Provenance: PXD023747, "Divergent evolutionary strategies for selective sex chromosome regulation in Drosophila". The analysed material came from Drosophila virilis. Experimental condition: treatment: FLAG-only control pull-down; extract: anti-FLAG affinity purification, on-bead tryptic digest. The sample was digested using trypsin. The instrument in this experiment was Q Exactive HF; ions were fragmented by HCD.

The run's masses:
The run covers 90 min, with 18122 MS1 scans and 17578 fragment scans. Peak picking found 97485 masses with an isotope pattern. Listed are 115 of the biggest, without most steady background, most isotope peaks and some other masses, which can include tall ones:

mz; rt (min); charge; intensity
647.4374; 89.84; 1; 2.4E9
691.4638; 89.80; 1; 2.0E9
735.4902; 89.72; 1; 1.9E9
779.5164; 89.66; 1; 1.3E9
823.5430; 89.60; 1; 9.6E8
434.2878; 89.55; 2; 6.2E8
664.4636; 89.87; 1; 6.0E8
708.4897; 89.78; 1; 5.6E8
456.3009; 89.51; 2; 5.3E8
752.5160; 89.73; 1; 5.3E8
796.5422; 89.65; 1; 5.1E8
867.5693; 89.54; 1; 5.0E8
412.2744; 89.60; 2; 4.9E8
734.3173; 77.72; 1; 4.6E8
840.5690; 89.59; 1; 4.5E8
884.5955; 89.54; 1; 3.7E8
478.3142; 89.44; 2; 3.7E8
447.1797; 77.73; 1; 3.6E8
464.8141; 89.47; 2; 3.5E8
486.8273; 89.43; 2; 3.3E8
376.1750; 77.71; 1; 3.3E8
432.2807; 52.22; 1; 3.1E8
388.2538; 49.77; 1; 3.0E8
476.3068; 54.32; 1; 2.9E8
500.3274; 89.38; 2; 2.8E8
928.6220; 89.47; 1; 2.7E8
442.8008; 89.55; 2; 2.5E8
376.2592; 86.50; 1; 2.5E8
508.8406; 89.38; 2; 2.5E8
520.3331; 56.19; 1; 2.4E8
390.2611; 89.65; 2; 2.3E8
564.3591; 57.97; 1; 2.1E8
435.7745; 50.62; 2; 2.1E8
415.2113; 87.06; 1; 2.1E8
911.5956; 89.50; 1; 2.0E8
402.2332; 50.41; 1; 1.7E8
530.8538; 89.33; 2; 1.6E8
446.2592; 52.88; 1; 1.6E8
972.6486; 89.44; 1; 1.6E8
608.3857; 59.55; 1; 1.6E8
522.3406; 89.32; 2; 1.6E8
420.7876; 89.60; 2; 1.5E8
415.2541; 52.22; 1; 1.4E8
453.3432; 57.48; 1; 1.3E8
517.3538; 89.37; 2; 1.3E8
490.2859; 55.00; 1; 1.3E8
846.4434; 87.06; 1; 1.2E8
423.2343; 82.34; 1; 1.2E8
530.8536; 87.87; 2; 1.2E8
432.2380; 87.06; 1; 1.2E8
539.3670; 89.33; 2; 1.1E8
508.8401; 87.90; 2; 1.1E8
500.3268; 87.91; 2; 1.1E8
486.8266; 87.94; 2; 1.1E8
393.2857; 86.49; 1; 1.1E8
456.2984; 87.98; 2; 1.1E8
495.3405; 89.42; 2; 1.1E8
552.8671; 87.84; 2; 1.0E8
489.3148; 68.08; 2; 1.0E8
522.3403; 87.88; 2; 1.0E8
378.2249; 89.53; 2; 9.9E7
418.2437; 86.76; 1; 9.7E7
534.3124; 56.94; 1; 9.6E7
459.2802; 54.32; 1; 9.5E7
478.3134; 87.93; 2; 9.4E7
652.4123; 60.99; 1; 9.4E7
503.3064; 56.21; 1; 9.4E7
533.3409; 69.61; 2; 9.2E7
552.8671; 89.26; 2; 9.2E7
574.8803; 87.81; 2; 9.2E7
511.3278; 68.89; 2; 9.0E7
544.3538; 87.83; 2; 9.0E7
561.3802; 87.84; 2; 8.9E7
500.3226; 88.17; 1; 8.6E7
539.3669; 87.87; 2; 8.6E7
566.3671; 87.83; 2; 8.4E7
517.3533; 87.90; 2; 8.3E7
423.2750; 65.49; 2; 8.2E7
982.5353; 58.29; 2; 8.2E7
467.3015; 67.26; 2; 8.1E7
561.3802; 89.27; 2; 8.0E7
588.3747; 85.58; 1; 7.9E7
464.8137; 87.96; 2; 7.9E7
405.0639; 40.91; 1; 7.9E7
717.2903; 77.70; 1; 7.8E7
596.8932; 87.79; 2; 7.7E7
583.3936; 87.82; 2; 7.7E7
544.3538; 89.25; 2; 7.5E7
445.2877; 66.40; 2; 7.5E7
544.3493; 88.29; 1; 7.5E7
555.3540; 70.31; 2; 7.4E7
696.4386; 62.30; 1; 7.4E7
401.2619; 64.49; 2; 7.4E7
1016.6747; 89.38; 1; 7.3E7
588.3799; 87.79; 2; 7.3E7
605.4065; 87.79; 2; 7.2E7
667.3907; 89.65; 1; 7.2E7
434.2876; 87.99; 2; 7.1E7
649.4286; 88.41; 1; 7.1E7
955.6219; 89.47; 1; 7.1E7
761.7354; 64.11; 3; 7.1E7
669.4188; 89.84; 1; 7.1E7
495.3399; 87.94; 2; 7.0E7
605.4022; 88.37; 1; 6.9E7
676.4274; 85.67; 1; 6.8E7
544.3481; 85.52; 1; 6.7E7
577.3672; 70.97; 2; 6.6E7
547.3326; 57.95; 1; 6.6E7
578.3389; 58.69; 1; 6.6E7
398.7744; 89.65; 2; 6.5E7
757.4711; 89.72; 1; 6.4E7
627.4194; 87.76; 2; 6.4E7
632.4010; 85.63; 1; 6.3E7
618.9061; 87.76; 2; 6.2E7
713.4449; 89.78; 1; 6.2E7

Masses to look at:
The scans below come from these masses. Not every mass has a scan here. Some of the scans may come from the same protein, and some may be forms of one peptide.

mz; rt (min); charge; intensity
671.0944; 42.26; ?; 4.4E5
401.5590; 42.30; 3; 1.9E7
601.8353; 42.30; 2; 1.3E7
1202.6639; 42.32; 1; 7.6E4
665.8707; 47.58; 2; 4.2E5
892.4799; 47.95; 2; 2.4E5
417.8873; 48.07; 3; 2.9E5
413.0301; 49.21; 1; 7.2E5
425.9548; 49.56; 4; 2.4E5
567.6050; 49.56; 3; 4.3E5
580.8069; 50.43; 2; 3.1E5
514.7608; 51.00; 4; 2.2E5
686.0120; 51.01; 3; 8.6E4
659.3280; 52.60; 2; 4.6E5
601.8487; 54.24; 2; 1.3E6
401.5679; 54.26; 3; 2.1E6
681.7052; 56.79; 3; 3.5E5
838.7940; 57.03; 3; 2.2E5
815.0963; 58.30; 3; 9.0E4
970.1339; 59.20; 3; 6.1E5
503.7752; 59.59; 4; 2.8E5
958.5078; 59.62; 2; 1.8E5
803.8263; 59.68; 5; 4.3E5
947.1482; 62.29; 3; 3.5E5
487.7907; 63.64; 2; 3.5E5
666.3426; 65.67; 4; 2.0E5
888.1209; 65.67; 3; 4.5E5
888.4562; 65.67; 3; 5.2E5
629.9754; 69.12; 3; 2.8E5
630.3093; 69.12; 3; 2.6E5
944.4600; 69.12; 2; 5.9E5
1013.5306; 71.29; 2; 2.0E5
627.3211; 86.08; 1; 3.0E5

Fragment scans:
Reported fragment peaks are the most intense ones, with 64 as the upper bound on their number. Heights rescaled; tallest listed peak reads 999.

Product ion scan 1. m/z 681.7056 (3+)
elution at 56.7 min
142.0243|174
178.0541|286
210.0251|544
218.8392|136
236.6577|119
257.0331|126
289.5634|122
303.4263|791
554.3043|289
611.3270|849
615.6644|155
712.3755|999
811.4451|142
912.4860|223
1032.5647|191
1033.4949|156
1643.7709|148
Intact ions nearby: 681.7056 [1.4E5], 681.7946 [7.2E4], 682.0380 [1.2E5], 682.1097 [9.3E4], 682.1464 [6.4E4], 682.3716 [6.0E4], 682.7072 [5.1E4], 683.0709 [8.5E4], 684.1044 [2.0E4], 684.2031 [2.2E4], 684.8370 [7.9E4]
Suggested sequence: KFNNLLSSGAVTVTGPGQPR
ID confidence: strong
Source protein: C2H2-type domain-containing protein (Dvir\GJ13882, B4LHB7)
Peak labels: 554.3043 y5+ | 611.3270 y6+ | 712.3755 y7+ | 811.4451 y8+ | 912.4860 y9+

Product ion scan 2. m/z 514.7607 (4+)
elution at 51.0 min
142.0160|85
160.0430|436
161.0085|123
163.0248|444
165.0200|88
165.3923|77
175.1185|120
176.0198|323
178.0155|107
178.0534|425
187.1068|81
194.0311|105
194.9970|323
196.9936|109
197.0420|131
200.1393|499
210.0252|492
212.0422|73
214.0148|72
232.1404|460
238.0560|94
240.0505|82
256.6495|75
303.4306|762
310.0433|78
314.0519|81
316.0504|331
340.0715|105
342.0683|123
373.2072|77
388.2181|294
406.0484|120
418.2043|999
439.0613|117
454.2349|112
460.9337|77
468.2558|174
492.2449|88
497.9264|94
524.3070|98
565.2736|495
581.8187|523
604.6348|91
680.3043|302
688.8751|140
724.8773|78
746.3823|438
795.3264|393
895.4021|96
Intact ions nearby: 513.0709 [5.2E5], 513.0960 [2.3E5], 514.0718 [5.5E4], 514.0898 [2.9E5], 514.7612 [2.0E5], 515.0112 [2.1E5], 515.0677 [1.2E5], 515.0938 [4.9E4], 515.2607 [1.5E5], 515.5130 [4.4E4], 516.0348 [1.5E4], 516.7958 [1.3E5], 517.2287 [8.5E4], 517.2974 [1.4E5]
Suggested sequence: NLKGLRVEHDVDDFGEGR
ID confidence: strong
Source protein: U4/U6.U5 tri-snRNP-associated protein 1 (Dvir\GJ17470, B4LQI3)
Peak labels: 175.1185 y1+ | 232.1404 y2+ | 418.2043 y4+ | 565.2736 y5+ | 680.3043 y6+ | 795.3264 y7+ | 524.3070 b9++ | 581.8187 b10++ | 388.2181 b10+++ | 688.8751 b12++ | 746.3823 b13++ | 497.9264 b13+++ | 200.1393 a2+

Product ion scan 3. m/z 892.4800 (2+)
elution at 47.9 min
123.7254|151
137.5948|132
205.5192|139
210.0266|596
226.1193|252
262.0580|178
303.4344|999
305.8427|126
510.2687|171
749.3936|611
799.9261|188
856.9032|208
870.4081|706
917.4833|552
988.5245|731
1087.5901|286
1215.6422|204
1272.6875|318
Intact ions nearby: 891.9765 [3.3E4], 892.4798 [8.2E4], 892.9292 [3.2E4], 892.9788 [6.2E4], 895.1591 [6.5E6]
Suggested sequence: LATPQGGAVAGTQTQVQR selected as M+1
ID confidence: strong
Source protein: C2H2-type domain-containing protein (Dvir\GJ13882, B4LHB7)
Peak labels: 917.4833 y8+ | 988.5245 y9+ | 1087.5901 y10+ | 1215.6422 y12+ | 1272.6875 y13+ | 749.3936 y15++ | 799.9261 y16++ | 226.1193 int. PQ | 510.2687 int. PQGGAV

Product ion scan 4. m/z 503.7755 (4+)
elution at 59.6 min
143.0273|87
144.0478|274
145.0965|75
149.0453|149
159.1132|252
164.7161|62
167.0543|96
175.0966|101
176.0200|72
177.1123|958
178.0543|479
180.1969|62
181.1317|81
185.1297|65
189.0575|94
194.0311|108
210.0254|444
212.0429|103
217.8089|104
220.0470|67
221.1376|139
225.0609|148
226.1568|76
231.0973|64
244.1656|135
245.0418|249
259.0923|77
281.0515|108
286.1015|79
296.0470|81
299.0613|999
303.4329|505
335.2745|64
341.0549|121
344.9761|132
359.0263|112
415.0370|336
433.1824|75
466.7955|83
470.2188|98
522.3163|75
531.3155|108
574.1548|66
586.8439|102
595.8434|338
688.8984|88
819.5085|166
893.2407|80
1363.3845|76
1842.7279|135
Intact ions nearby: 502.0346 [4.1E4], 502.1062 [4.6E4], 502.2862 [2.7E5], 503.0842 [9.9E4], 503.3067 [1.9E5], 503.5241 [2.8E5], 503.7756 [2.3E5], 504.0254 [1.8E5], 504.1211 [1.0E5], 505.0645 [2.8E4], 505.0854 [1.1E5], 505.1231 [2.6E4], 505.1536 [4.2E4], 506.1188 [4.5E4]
Suggested sequence: LASDTFSVEELATFKKPK selected as M+1
ID confidence: strong
Source protein: U4/U6.U5 tri-snRNP-associated protein 1 (Dvir\GJ17470, B4LQI3)
Peak labels: 244.1656 y2+ | 819.5085 y7+ | 466.7955 y8++ | 531.3155 y9++ | 595.8434 y10++ | 688.8984 y12++ | 185.1297 b2+ | 226.1568 y2-H2O+ | 522.3163 y9-H2O++ | 586.8439 y10-H2O++ | 470.2188 b5-H2O+

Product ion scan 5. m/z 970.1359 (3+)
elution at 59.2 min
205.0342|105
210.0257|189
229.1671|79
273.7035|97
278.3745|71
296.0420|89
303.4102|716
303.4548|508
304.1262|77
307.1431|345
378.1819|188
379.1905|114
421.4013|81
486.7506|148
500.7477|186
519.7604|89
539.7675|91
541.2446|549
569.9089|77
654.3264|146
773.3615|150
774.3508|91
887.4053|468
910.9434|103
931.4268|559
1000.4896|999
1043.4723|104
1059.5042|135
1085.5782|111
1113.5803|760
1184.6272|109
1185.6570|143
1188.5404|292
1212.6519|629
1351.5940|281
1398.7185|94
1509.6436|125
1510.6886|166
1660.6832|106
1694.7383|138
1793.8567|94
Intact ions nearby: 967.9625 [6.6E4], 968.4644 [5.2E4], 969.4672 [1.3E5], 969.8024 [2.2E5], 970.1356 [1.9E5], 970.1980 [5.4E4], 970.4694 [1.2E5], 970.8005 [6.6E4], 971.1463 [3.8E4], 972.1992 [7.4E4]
Suggested sequence: LC(cam)RVEDNIIVGQGTYEQGGYIYAC(cam)K selected as M+2
ID confidence: very strong
Source protein: Exosome complex component CSL4 (Dvir\GJ14547, B4LV32)
Peak labels: 307.1431 y2+ | 378.1819 y3+ | 541.2446 y4+ | 654.3264 y5+ | 931.4268 y8+ | 1059.5042 y9+ | 1188.5404 y10+ | 1351.5940 y11+ | 1509.6436 y13+ | 1694.7383 y15+ | 773.3615 b6+ | 887.4053 b7+ | 1000.4896 b8+ | 500.7477 b8++ | 1113.5803 b9+ | 1212.6519 b10+ | 1085.5782 a9+

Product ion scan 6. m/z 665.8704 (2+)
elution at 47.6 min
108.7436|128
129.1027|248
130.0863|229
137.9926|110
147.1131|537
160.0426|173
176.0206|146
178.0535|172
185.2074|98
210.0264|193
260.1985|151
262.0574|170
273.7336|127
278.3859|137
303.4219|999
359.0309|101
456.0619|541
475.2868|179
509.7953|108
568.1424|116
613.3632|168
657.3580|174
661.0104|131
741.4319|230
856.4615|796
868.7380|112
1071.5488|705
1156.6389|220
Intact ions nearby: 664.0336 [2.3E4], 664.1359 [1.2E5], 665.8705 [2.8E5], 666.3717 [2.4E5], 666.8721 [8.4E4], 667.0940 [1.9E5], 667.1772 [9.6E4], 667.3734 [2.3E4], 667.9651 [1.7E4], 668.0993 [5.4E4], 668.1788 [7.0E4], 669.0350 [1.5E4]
Suggested sequence: RLETLQDTNIK
ID confidence: very strong
Source protein: U4/U6.U5 tri-snRNP-associated protein 1 (Dvir\GJ17470, B4LQI3)
Peak labels: 147.1131 y1+ | 260.1985 y2+ | 475.2868 y4+ | 613.3632 b5+ | 741.4319 b6+ | 856.4615 b7+ | 1071.5488 b9+ | 129.1027 y1-H2O+ | 130.0863 y1-NH3+ | 1156.6389 y10-H2O+ | 657.3580 parent-NH3++

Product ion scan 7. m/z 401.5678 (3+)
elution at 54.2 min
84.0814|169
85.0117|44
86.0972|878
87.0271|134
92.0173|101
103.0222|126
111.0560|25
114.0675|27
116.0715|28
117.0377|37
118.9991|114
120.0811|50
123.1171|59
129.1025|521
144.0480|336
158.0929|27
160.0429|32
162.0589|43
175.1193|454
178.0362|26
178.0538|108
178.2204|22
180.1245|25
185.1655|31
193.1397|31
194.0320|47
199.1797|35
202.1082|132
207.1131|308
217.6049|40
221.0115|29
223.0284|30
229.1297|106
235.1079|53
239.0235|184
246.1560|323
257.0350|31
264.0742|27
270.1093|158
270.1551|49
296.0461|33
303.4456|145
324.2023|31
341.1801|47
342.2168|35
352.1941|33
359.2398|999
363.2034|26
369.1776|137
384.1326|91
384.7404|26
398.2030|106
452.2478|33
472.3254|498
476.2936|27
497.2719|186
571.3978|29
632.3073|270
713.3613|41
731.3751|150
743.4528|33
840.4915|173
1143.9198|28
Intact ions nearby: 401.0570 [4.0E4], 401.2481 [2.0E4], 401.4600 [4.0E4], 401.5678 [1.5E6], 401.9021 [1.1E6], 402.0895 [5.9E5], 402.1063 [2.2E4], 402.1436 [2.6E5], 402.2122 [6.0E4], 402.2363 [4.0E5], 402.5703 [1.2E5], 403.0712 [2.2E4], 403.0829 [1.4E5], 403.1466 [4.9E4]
Suggested sequence: SFKPGDVILAR
ID confidence: very strong
Source protein: Exosome complex component CSL4 (Dvir\GJ14547, B4LV32)
Peak labels: 175.1193 y1+ | 246.1560 y2+ | 359.2398 y3+ | 180.1245 y3++ | 472.3254 y4+ | 571.3978 y5+ | 743.4528 y7+ | 840.4915 y8+ | 235.1079 b2+ | 363.2034 b3+ | 632.3073 b6+ | 731.3751 b7+ | 158.0929 y1-NH3+ | 229.1297 y2-NH3+ | 342.2168 y3-NH3+ | 476.2936 y9-NH3++ | 713.3613 b7-H2O+ | 207.1131 a2+ | 270.1093 int. PGD | 369.1776 int. PGDV | 398.2030 int. KPGD | 84.0814 imm. K-NH3 | 86.0972 imm. L/I | 120.0811 imm. F

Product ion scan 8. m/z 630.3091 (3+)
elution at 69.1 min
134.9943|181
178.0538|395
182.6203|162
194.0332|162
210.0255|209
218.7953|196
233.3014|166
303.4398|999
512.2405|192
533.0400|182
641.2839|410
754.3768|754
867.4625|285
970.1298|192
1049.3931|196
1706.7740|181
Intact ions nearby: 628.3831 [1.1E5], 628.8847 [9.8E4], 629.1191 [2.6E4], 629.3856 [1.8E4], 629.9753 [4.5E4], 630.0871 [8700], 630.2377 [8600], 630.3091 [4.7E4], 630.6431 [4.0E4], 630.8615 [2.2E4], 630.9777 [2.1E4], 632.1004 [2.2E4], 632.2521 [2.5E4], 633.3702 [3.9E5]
Suggested sequence: C(cam)AIFC(cam)VGNVLLESSYR selected as M+1
ID confidence: strong
Source protein: Exosome complex component CSL4 (Dvir\GJ14547, B4LV32)
Peak labels: 512.2405 y4+ | 641.2839 y5+ | 754.3768 y6+ | 867.4625 y7+

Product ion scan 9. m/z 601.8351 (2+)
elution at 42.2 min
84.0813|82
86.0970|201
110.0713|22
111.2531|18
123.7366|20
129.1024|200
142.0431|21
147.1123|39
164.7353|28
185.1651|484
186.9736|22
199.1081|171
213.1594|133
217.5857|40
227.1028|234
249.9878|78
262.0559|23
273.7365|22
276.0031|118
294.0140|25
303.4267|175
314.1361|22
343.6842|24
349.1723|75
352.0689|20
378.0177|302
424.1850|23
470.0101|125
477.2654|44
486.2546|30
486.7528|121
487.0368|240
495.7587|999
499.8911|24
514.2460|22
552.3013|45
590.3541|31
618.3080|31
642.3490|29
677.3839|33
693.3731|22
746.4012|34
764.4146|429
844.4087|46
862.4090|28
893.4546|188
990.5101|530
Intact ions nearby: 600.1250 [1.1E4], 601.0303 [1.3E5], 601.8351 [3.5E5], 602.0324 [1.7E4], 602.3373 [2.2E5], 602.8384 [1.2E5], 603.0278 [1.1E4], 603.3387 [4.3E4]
Suggested sequence: VLPESSIKSDK
ID confidence: very strong
Source protein: Exosome complex component CSL4 (Dvir\GJ14547, B4LV32)
Peak labels: 147.1123 y1+ | 349.1723 y3+ | 477.2654 y4+ | 590.3541 y5+ | 677.3839 y6+ | 764.4146 y7+ | 893.4546 y8+ | 990.5101 y9+ | 495.7587 y9++ | 552.3013 y10++ | 213.1594 b2+ | 129.1024 y1-H2O+ | 746.4012 y7-H2O+ | 486.7528 y9-H2O++ | 185.1651 a2+ | 199.1081 int. PE-CO | 227.1028 int. PE | 314.1361 int. PES | 642.3490 int. PESSIK | 84.0813 imm. K-NH3 | 86.0970 imm. L/I

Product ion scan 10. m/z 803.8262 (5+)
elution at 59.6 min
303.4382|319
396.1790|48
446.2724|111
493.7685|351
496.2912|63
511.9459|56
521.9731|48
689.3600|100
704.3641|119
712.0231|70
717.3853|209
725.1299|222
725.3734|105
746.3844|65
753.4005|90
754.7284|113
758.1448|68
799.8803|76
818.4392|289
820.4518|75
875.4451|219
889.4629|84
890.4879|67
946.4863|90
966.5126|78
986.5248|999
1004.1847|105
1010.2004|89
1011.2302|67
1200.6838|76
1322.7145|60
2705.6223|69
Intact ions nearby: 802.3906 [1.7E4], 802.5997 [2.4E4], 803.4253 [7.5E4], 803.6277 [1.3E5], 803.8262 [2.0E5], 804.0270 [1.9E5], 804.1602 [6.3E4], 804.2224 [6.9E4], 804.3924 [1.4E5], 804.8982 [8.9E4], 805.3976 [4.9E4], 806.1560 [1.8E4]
Suggested sequence: SGIVHIDETTEKC(cam)QIVSVHKPGFHLTIPATGDVVTAR selected as M+2
ID confidence: weak
Source protein: Exosome complex component CSL4 (Dvir\GJ14547, B4LV32), if the peptide is right
Peak labels: 446.2724 y4+ | 717.3853 y7+ | 818.4392 y8+ | 889.4629 y9+ | 986.5248 y10+ | 493.7685 y10++ | 799.8803 b14++ | 712.0231 b19+++ | 754.7284 b20+++ | 704.3641 b7-H2O+

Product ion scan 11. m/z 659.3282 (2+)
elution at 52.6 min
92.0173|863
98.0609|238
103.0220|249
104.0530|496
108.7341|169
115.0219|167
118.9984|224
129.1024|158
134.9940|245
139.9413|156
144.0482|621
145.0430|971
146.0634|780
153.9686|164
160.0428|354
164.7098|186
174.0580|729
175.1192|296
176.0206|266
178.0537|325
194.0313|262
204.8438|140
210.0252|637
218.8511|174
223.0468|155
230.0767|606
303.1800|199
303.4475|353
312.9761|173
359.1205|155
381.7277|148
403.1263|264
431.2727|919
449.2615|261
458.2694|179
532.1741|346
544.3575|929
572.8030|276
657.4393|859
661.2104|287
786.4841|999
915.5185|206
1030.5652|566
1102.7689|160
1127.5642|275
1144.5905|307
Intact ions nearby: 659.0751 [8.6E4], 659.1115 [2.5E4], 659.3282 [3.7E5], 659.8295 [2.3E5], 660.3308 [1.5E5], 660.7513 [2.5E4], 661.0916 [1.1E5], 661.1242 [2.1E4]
Suggested sequence: (ac)-MNDEEIIKQR
ID confidence: very strong
Source protein: THO complex protein 7 (Dvir\GJ12688, B4LHD6)
Peak labels: 175.1192 y1+ | 303.1800 y2+ | 431.2727 y3+ | 544.3575 y4+ | 657.4393 y5+ | 786.4841 y6+ | 915.5185 y7+ | 458.2694 y7++ | 1030.5652 y8+ | 1144.5905 y9+ | 572.8030 y9++ | 174.0580 b1+ | 403.1263 b3+ | 532.1741 b4+ | 661.2104 b5+ | 449.2615 y7-H2O++ | 1127.5642 y9-NH3+ | 146.0634 a1+ | 230.0767 int. ND | 359.1205 int. NDE | 104.0530 imm. M

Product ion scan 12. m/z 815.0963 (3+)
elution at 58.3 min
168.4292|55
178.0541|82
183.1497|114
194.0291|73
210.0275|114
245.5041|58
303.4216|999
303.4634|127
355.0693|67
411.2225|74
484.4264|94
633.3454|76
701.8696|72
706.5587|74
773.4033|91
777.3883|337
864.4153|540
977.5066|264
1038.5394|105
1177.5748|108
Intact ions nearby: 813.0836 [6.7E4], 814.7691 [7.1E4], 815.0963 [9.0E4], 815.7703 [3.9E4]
Suggested sequence: Q(deam)KLKAEDLEPIAELSGSSNLGSR
ID confidence: very weak
Lower-ranked matches: QKLKAEDLEPIAELSGSSNLGSR selected as M+1 [very weak]
Source protein: U4/U6.U5 tri-snRNP-associated protein 1 (Dvir\GJ17470, B4LQI3), if the peptide is right
Peak labels (first sequence): 777.3883 y8+ | 864.4153 y9+ | 977.5066 y10+ | 1177.5748 y12+ | 1038.5394 b9-H2O+ | 411.2225 int. EPIA

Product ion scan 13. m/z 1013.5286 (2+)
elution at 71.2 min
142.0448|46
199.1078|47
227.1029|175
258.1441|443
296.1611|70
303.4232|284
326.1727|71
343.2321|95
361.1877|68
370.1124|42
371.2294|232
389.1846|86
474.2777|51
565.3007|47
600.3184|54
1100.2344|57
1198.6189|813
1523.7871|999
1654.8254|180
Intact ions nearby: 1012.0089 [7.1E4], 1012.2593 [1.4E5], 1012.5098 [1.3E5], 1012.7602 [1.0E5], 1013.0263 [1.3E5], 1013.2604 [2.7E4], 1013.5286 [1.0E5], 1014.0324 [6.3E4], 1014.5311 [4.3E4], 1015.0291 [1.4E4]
Suggested sequence: SGLIMPEVPVVVENAWER selected as M+1
ID confidence: weak
Source protein: C3H1-type domain-containing protein (Dvir\GJ14740, B4MEN3), if the peptide is right
Peak labels: 1198.6189 y10+ | 1523.7871 y13+ | 1654.8254 y14+ | 258.1441 b3+ | 371.2294 b4+ | 343.2321 a4+ | 199.1078 int. PE-CO | 227.1029 int. PE | 326.1727 int. PEV

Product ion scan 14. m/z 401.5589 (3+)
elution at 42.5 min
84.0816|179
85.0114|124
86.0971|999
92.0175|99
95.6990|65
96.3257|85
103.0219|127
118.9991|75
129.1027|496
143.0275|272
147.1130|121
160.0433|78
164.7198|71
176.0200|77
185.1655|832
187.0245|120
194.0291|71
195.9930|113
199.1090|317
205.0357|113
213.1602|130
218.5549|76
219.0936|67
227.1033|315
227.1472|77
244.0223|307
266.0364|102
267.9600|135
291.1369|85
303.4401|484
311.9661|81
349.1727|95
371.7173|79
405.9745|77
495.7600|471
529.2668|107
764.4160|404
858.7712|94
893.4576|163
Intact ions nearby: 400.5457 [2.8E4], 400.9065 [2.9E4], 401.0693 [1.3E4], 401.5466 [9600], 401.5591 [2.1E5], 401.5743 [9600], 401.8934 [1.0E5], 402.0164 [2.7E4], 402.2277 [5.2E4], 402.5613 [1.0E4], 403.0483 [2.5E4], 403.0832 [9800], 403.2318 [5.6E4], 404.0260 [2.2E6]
Same neutral mass as scan 9, at another charge and at about the same time. Shared peaks include scan 9's b2+, y1+, y3+, y7+, y8+ and y9++.
Suggested sequence: VLPESSIKSDK
ID confidence: very strong
Source protein: Exosome complex component CSL4 (Dvir\GJ14547, B4LV32)
Peak labels: 147.1130 y1+ | 349.1727 y3+ | 764.4160 y7+ | 893.4576 y8+ | 495.7600 y9++ | 213.1602 b2+ | 129.1027 y1-H2O+ | 185.1655 a2+ | 199.1090 int. PE-CO | 227.1033 int. PE | 84.0816 imm. K-NH3 | 86.0971 imm. L/I

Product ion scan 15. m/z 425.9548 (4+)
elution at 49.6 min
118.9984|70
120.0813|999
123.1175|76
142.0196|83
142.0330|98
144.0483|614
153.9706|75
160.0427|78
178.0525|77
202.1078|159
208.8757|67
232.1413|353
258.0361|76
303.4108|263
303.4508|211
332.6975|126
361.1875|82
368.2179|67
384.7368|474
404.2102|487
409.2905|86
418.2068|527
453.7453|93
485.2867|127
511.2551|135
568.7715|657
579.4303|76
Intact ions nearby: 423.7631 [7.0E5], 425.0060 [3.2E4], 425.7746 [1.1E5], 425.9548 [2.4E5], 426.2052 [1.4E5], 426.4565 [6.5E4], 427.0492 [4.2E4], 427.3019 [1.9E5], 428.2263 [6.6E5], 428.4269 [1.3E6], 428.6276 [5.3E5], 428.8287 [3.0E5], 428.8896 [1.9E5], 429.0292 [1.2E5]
Against scan 2, this peptide measures about 355.22 Da lighter. Recurring here: that scan's y2+ and y4+. Shifted by that mass, divided by the ion's charge: that scan's b10++ to 404.2102 (b7++ here), b12++ to 511.2551 (b9++ here), b13++ to 568.7715 (b10++ here).
Suggested sequence: GLRVEHDVDDFGEGR
ID confidence: very strong
Source protein: U4/U6.U5 tri-snRNP-associated protein 1 (Dvir\GJ17470, B4LQI3)
Peak labels: 232.1413 y2+ | 361.1875 y3+ | 418.2068 y4+ | 404.2102 b7++ | 453.7453 b8++ | 511.2551 b9++ | 568.7715 b10++ | 120.0813 imm. F

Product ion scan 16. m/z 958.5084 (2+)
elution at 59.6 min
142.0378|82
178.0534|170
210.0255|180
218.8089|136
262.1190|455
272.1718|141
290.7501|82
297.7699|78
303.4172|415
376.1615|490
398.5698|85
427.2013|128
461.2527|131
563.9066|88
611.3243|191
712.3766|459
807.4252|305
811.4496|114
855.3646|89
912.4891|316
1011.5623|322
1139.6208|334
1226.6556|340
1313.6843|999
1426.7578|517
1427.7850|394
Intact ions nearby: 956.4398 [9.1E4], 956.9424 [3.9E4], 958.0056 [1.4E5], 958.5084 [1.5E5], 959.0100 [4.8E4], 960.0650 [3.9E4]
Suggested sequence: FNNLLSSGAVTVTGPGQPR selected as M+1
ID confidence: very strong
Source protein: C2H2-type domain-containing protein (Dvir\GJ13882, B4LHB7)
Peak labels: 272.1718 y2+ | 611.3243 y6+ | 712.3766 y7+ | 811.4496 y8+ | 912.4891 y9+ | 1011.5623 y10+ | 1139.6208 y12+ | 1226.6556 y13+ | 1313.6843 y14+ | 1426.7578 y15+ | 262.1190 b2+ | 376.1615 b3+

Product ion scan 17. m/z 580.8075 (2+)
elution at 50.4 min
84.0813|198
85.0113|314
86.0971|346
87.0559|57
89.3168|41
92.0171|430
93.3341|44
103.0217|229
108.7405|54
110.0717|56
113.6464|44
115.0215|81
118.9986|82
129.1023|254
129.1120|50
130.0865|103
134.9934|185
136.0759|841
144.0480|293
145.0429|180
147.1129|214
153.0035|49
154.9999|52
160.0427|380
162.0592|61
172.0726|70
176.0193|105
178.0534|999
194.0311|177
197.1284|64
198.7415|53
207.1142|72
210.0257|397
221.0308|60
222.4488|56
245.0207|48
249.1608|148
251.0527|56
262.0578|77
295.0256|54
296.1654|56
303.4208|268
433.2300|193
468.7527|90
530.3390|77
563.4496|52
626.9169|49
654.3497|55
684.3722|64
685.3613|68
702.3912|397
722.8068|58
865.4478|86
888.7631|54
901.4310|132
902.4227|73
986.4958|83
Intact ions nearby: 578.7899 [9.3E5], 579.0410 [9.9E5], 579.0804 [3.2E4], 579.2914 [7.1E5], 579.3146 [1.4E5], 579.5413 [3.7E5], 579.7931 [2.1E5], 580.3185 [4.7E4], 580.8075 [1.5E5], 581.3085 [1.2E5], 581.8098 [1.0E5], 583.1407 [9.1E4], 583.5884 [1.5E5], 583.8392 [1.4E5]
Suggested sequence: (pyro)-QLAYGDRNLK
ID confidence: very strong
Source protein: U4/U6.U5 tri-snRNP-associated protein 1 (Dvir\GJ17470, B4LQI3)
Peak labels: 147.1129 y1+ | 530.3390 y4+ | 702.3912 y6+ | 865.4478 y7+ | 433.2300 y7++ | 468.7527 y8++ | 296.1654 b3+ | 901.4310 b8+ | 129.1023 y1-H2O+ | 130.0865 y1-NH3+ | 684.3722 y6-H2O+ | 685.3613 y6-NH3+ | 207.1142 b2-H2O+ | 197.1284 a2+ | 84.0813 imm. K-NH3 | 86.0971 imm. L/I | 87.0559 imm. N | 129.1120 imm. R | 136.0759 imm. Y

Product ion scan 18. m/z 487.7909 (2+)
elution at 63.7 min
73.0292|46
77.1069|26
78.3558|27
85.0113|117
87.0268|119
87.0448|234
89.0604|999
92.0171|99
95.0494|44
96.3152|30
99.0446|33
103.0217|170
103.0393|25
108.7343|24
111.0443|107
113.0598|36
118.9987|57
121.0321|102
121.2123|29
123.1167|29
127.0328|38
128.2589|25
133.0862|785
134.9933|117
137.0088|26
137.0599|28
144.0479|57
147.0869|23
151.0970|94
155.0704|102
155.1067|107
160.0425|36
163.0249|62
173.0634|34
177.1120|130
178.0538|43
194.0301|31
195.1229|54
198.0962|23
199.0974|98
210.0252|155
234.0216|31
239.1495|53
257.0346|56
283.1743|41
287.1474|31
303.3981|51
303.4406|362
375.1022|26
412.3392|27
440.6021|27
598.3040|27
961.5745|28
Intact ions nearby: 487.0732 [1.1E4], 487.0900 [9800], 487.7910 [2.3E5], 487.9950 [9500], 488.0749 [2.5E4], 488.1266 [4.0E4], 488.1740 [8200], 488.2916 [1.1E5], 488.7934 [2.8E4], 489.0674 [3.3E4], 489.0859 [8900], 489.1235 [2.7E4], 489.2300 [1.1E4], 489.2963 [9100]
Suggested sequence: unassigned

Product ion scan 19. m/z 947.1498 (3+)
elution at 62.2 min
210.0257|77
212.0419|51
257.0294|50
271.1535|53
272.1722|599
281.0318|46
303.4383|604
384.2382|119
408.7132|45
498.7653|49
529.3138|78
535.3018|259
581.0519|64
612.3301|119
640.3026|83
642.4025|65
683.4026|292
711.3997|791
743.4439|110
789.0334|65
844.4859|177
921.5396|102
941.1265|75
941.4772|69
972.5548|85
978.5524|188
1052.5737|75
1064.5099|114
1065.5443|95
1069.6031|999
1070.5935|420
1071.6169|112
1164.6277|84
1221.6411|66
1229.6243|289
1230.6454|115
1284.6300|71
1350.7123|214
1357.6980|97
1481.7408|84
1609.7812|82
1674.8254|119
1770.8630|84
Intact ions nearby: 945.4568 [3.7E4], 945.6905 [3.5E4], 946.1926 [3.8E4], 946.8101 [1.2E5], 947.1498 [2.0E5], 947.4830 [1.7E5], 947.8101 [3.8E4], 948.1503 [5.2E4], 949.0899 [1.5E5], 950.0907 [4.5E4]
Suggested sequence: NRIPMVPIGWGEMQC(cam)PQTTIKEPR selected as M+1
ID confidence: very strong
Source protein: Exosome complex component CSL4 (Dvir\GJ14547, B4LV32)
Peak labels: 272.1722 y2+ | 529.3138 y4+ | 642.4025 y5+ | 743.4439 y6+ | 844.4859 y7+ | 972.5548 y8+ | 1069.6031 y9+ | 535.3018 y9++ | 1229.6243 y10+ | 1357.6980 y11+ | 1674.8254 y14+ | 1064.5099 y18++ | 1284.6300 y22++ | 271.1535 b2+ | 384.2382 b3+ | 612.3301 b5+ | 711.3997 b6+ | 921.5396 b8+ | 978.5524 b9+ | 1164.6277 b10+ | 1221.6411 b11+ | 1350.7123 b12+ | 1481.7408 b13+ | 1609.7812 b14+ | 1052.5737 y9-NH3+ | 683.4026 a6+ | 941.1265 parent-NH3+++

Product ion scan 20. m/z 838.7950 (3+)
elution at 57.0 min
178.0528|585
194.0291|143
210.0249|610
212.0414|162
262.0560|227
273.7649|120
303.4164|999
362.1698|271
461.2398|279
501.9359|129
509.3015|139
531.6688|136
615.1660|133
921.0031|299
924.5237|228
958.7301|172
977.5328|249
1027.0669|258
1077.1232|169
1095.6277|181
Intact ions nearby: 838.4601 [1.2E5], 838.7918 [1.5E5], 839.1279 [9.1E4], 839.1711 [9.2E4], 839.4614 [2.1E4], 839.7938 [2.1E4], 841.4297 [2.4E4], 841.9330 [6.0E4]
Suggested sequence: TPYVVLSGSNKTTAGISGASISKFK selected as M+1
ID confidence: strong
Source protein: U4/U6.U5 tri-snRNP-associated protein 1 (Dvir\GJ17470, B4LQI3)
Peak labels: 509.3015 y4+ | 924.5237 y9+ | 921.0031 y19++ | 977.5328 y20++ | 1027.0669 y21++ | 362.1698 b3+ | 461.2398 b4+

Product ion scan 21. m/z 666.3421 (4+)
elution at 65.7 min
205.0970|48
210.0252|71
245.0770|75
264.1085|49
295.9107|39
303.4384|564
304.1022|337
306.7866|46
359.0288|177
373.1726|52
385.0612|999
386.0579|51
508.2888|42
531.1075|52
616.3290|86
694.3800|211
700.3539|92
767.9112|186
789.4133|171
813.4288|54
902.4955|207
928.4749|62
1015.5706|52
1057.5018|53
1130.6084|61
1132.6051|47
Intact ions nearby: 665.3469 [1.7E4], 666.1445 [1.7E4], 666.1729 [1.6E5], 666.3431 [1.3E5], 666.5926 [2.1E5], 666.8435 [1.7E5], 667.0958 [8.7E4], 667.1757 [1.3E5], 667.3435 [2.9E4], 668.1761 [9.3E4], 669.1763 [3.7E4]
Suggested sequence: AKELEELDEAFGVTDIIEQEKQK
ID confidence: very strong
Source protein: U4/U6.U5 tri-snRNP-associated protein 1 (Dvir\GJ17470, B4LQI3)
Peak labels: 789.4133 y6+ | 902.4955 y7+ | 1015.5706 y8+ | 508.2888 y8++ | 1130.6084 y9+ | 616.3290 y10++ | 694.3800 y12++ | 767.9112 y13++ | 700.3539 b6+ | 813.4288 b7+ | 928.4749 b8+ | 1057.5018 b9+ | 373.1726 int. GVTD

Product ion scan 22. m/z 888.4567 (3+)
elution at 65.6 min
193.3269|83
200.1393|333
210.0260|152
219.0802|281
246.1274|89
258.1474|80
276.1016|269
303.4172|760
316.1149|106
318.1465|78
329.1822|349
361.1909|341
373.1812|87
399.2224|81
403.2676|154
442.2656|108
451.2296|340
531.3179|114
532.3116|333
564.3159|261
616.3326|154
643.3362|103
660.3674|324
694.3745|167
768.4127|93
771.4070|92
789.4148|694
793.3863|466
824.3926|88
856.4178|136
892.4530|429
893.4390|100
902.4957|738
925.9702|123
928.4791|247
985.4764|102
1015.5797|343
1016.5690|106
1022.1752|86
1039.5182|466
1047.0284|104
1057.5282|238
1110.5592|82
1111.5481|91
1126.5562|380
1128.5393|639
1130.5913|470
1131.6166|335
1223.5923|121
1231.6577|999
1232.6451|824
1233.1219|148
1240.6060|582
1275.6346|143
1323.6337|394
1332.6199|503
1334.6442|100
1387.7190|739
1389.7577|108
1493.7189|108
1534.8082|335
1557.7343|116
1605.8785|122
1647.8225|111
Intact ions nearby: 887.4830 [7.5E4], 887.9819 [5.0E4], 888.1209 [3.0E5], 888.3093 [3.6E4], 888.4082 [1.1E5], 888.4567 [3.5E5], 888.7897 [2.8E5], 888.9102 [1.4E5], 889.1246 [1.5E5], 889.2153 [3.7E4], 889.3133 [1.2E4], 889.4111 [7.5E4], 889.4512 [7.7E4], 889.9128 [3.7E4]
Suggested sequence: AKELEELDEAFGVTDIIEQEKQK selected as M+1
ID confidence: very strong
Source protein: U4/U6.U5 tri-snRNP-associated protein 1 (Dvir\GJ17470, B4LQI3)
Peak labels: 403.2676 y3+ | 532.3116 y4+ | 660.3674 y5+ | 789.4148 y6+ | 902.4957 y7+ | 1015.5797 y8+ | 1130.5913 y9+ | 1231.6577 y10+ | 616.3326 y10++ | 694.3745 y12++ | 1534.8082 y13+ | 1605.8785 y14+ | 200.1393 b2+ | 329.1822 b3+ | 442.2656 b4+ | 928.4791 b8+ | 1128.5393 b10+ | 1275.6346 b11+ | 1332.6199 b12+ | 824.3926 b15++ | 258.1474 y2-NH3+ | 643.3362 y5-NH3+ | 771.4070 y6-H2O+ | 1223.5923 y21-NH3++ | 1057.5282 b19-NH3++ | 316.1149 int. DEA

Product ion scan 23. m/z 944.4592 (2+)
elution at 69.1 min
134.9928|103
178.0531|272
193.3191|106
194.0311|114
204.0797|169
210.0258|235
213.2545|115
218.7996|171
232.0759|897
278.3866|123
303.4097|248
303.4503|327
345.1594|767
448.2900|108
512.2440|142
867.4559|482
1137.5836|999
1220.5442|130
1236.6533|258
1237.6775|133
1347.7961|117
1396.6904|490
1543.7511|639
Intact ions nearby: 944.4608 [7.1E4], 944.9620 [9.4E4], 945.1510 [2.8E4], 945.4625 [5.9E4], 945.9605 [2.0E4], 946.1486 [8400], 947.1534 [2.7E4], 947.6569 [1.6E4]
Suggested sequence: C(cam)AIFC(cam)VGNVLLESSYR
ID confidence: strong
Source protein: Exosome complex component CSL4 (Dvir\GJ14547, B4LV32)
Peak labels: 512.2440 y4+ | 867.4559 y7+ | 1137.5836 y10+ | 1236.6533 y11+ | 1396.6904 y12+ | 1543.7511 y13+ | 232.0759 b2+ | 345.1594 b3+ | 204.0797 a2+

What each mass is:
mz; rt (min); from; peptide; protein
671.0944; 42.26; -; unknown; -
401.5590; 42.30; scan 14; VLPESSIKSDK; Exosome complex component CSL4 (B4LV32)
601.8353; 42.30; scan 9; VLPESSIKSDK; Exosome complex component CSL4 (B4LV32)
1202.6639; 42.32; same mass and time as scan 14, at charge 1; VLPESSIKSDK; Exosome complex component CSL4 (B4LV32)
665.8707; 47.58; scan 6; RLETLQDTNIK; U4/U6.U5 tri-snRNP-associated protein 1 (B4LQI3)
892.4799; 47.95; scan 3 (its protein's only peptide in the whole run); LATPQGGAVAGTQTQVQR selected as M+1; C2H2-type domain-containing protein (B4LHB7) (rests on one peptide)
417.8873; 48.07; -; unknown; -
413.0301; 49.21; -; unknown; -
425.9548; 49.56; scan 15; GLRVEHDVDDFGEGR; U4/U6.U5 tri-snRNP-associated protein 1 (B4LQI3)
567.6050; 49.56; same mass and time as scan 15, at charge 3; GLRVEHDVDDFGEGR; U4/U6.U5 tri-snRNP-associated protein 1 (B4LQI3)
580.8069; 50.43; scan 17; (pyro)-QLAYGDRNLK; U4/U6.U5 tri-snRNP-associated protein 1 (B4LQI3)
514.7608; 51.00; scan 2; NLKGLRVEHDVDDFGEGR; U4/U6.U5 tri-snRNP-associated protein 1 (B4LQI3)
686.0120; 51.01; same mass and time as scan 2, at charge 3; NLKGLRVEHDVDDFGEGR; U4/U6.U5 tri-snRNP-associated protein 1 (B4LQI3)
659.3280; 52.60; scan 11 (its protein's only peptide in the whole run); (ac)-MNDEEIIKQR; THO complex protein 7 (B4LHD6) (rests on one peptide)
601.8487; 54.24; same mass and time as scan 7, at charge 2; SFKPGDVILAR; Exosome complex component CSL4 (B4LV32)
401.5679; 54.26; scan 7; SFKPGDVILAR; Exosome complex component CSL4 (B4LV32)
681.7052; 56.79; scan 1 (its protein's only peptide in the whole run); KFNNLLSSGAVTVTGPGQPR; C2H2-type domain-containing protein (B4LHB7) (rests on one peptide)
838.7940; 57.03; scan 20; TPYVVLSGSNKTTAGISGASISKFK selected as M+1; U4/U6.U5 tri-snRNP-associated protein 1 (B4LQI3)
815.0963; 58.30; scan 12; Q(deam)KLKAEDLEPIAELSGSSNLGSR (only a guess); U4/U6.U5 tri-snRNP-associated protein 1 (B4LQI3), if the peptide is right
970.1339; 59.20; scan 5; LC(cam)RVEDNIIVGQGTYEQGGYIYAC(cam)K selected as M+2; Exosome complex component CSL4 (B4LV32)
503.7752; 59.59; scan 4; LASDTFSVEELATFKKPK selected as M+1; U4/U6.U5 tri-snRNP-associated protein 1 (B4LQI3)
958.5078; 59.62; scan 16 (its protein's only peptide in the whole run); FNNLLSSGAVTVTGPGQPR selected as M+1; C2H2-type domain-containing protein (B4LHB7) (rests on one peptide)
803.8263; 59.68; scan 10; SGIVHIDETTEKC(cam)QIVSVHKPGFHLTIPATGDVVTAR selected as M+2 (uncertain); Exosome complex component CSL4 (B4LV32), if the peptide is right
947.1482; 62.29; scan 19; NRIPMVPIGWGEMQC(cam)PQTTIKEPR selected as M+1; Exosome complex component CSL4 (B4LV32)
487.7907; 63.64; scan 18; unknown; -
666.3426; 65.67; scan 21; AKELEELDEAFGVTDIIEQEKQK; U4/U6.U5 tri-snRNP-associated protein 1 (B4LQI3)
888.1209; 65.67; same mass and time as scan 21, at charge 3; AKELEELDEAFGVTDIIEQEKQK; U4/U6.U5 tri-snRNP-associated protein 1 (B4LQI3)
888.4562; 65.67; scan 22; AKELEELDEAFGVTDIIEQEKQK selected as M+1; U4/U6.U5 tri-snRNP-associated protein 1 (B4LQI3)
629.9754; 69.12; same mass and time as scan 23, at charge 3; C(cam)AIFC(cam)VGNVLLESSYR; Exosome complex component CSL4 (B4LV32)
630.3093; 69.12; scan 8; C(cam)AIFC(cam)VGNVLLESSYR selected as M+1; Exosome complex component CSL4 (B4LV32)
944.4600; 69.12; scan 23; C(cam)AIFC(cam)VGNVLLESSYR; Exosome complex component CSL4 (B4LV32)
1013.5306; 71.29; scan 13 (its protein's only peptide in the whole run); SGLIMPEVPVVVENAWER selected as M+1 (uncertain); C3H1-type domain-containing protein (B4MEN3), if the peptide is right (rests on one peptide)
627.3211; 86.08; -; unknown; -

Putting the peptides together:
- Scans 1, 3 and 16: 3 peptides of C2H2-type domain-containing protein (Dvir\GJ13882, B4LHB7). These scans cover residues 12-31 and 212-229 of its 985 residues.
- Scans 2, 4, 6, 15, 17, 20, 21 and 22: 7 peptides of U4/U6.U5 tri-snRNP-associated protein 1 (Dvir\GJ17470, B4LQI3). These scans cover residues 395-417, 420-444, 554-582 and 937-961 of its 961 residues. Scan 12 may belong here too.
- Scans 5, 7, 8, 9, 14, 19 and 23: 5 peptides of Exosome complex component CSL4 (Dvir\GJ14547, B4LV32). These scans cover residues 27-51, 99-114, 135-145, 176-199 and 204-214 of its 214 residues. Scan 10 may belong here too.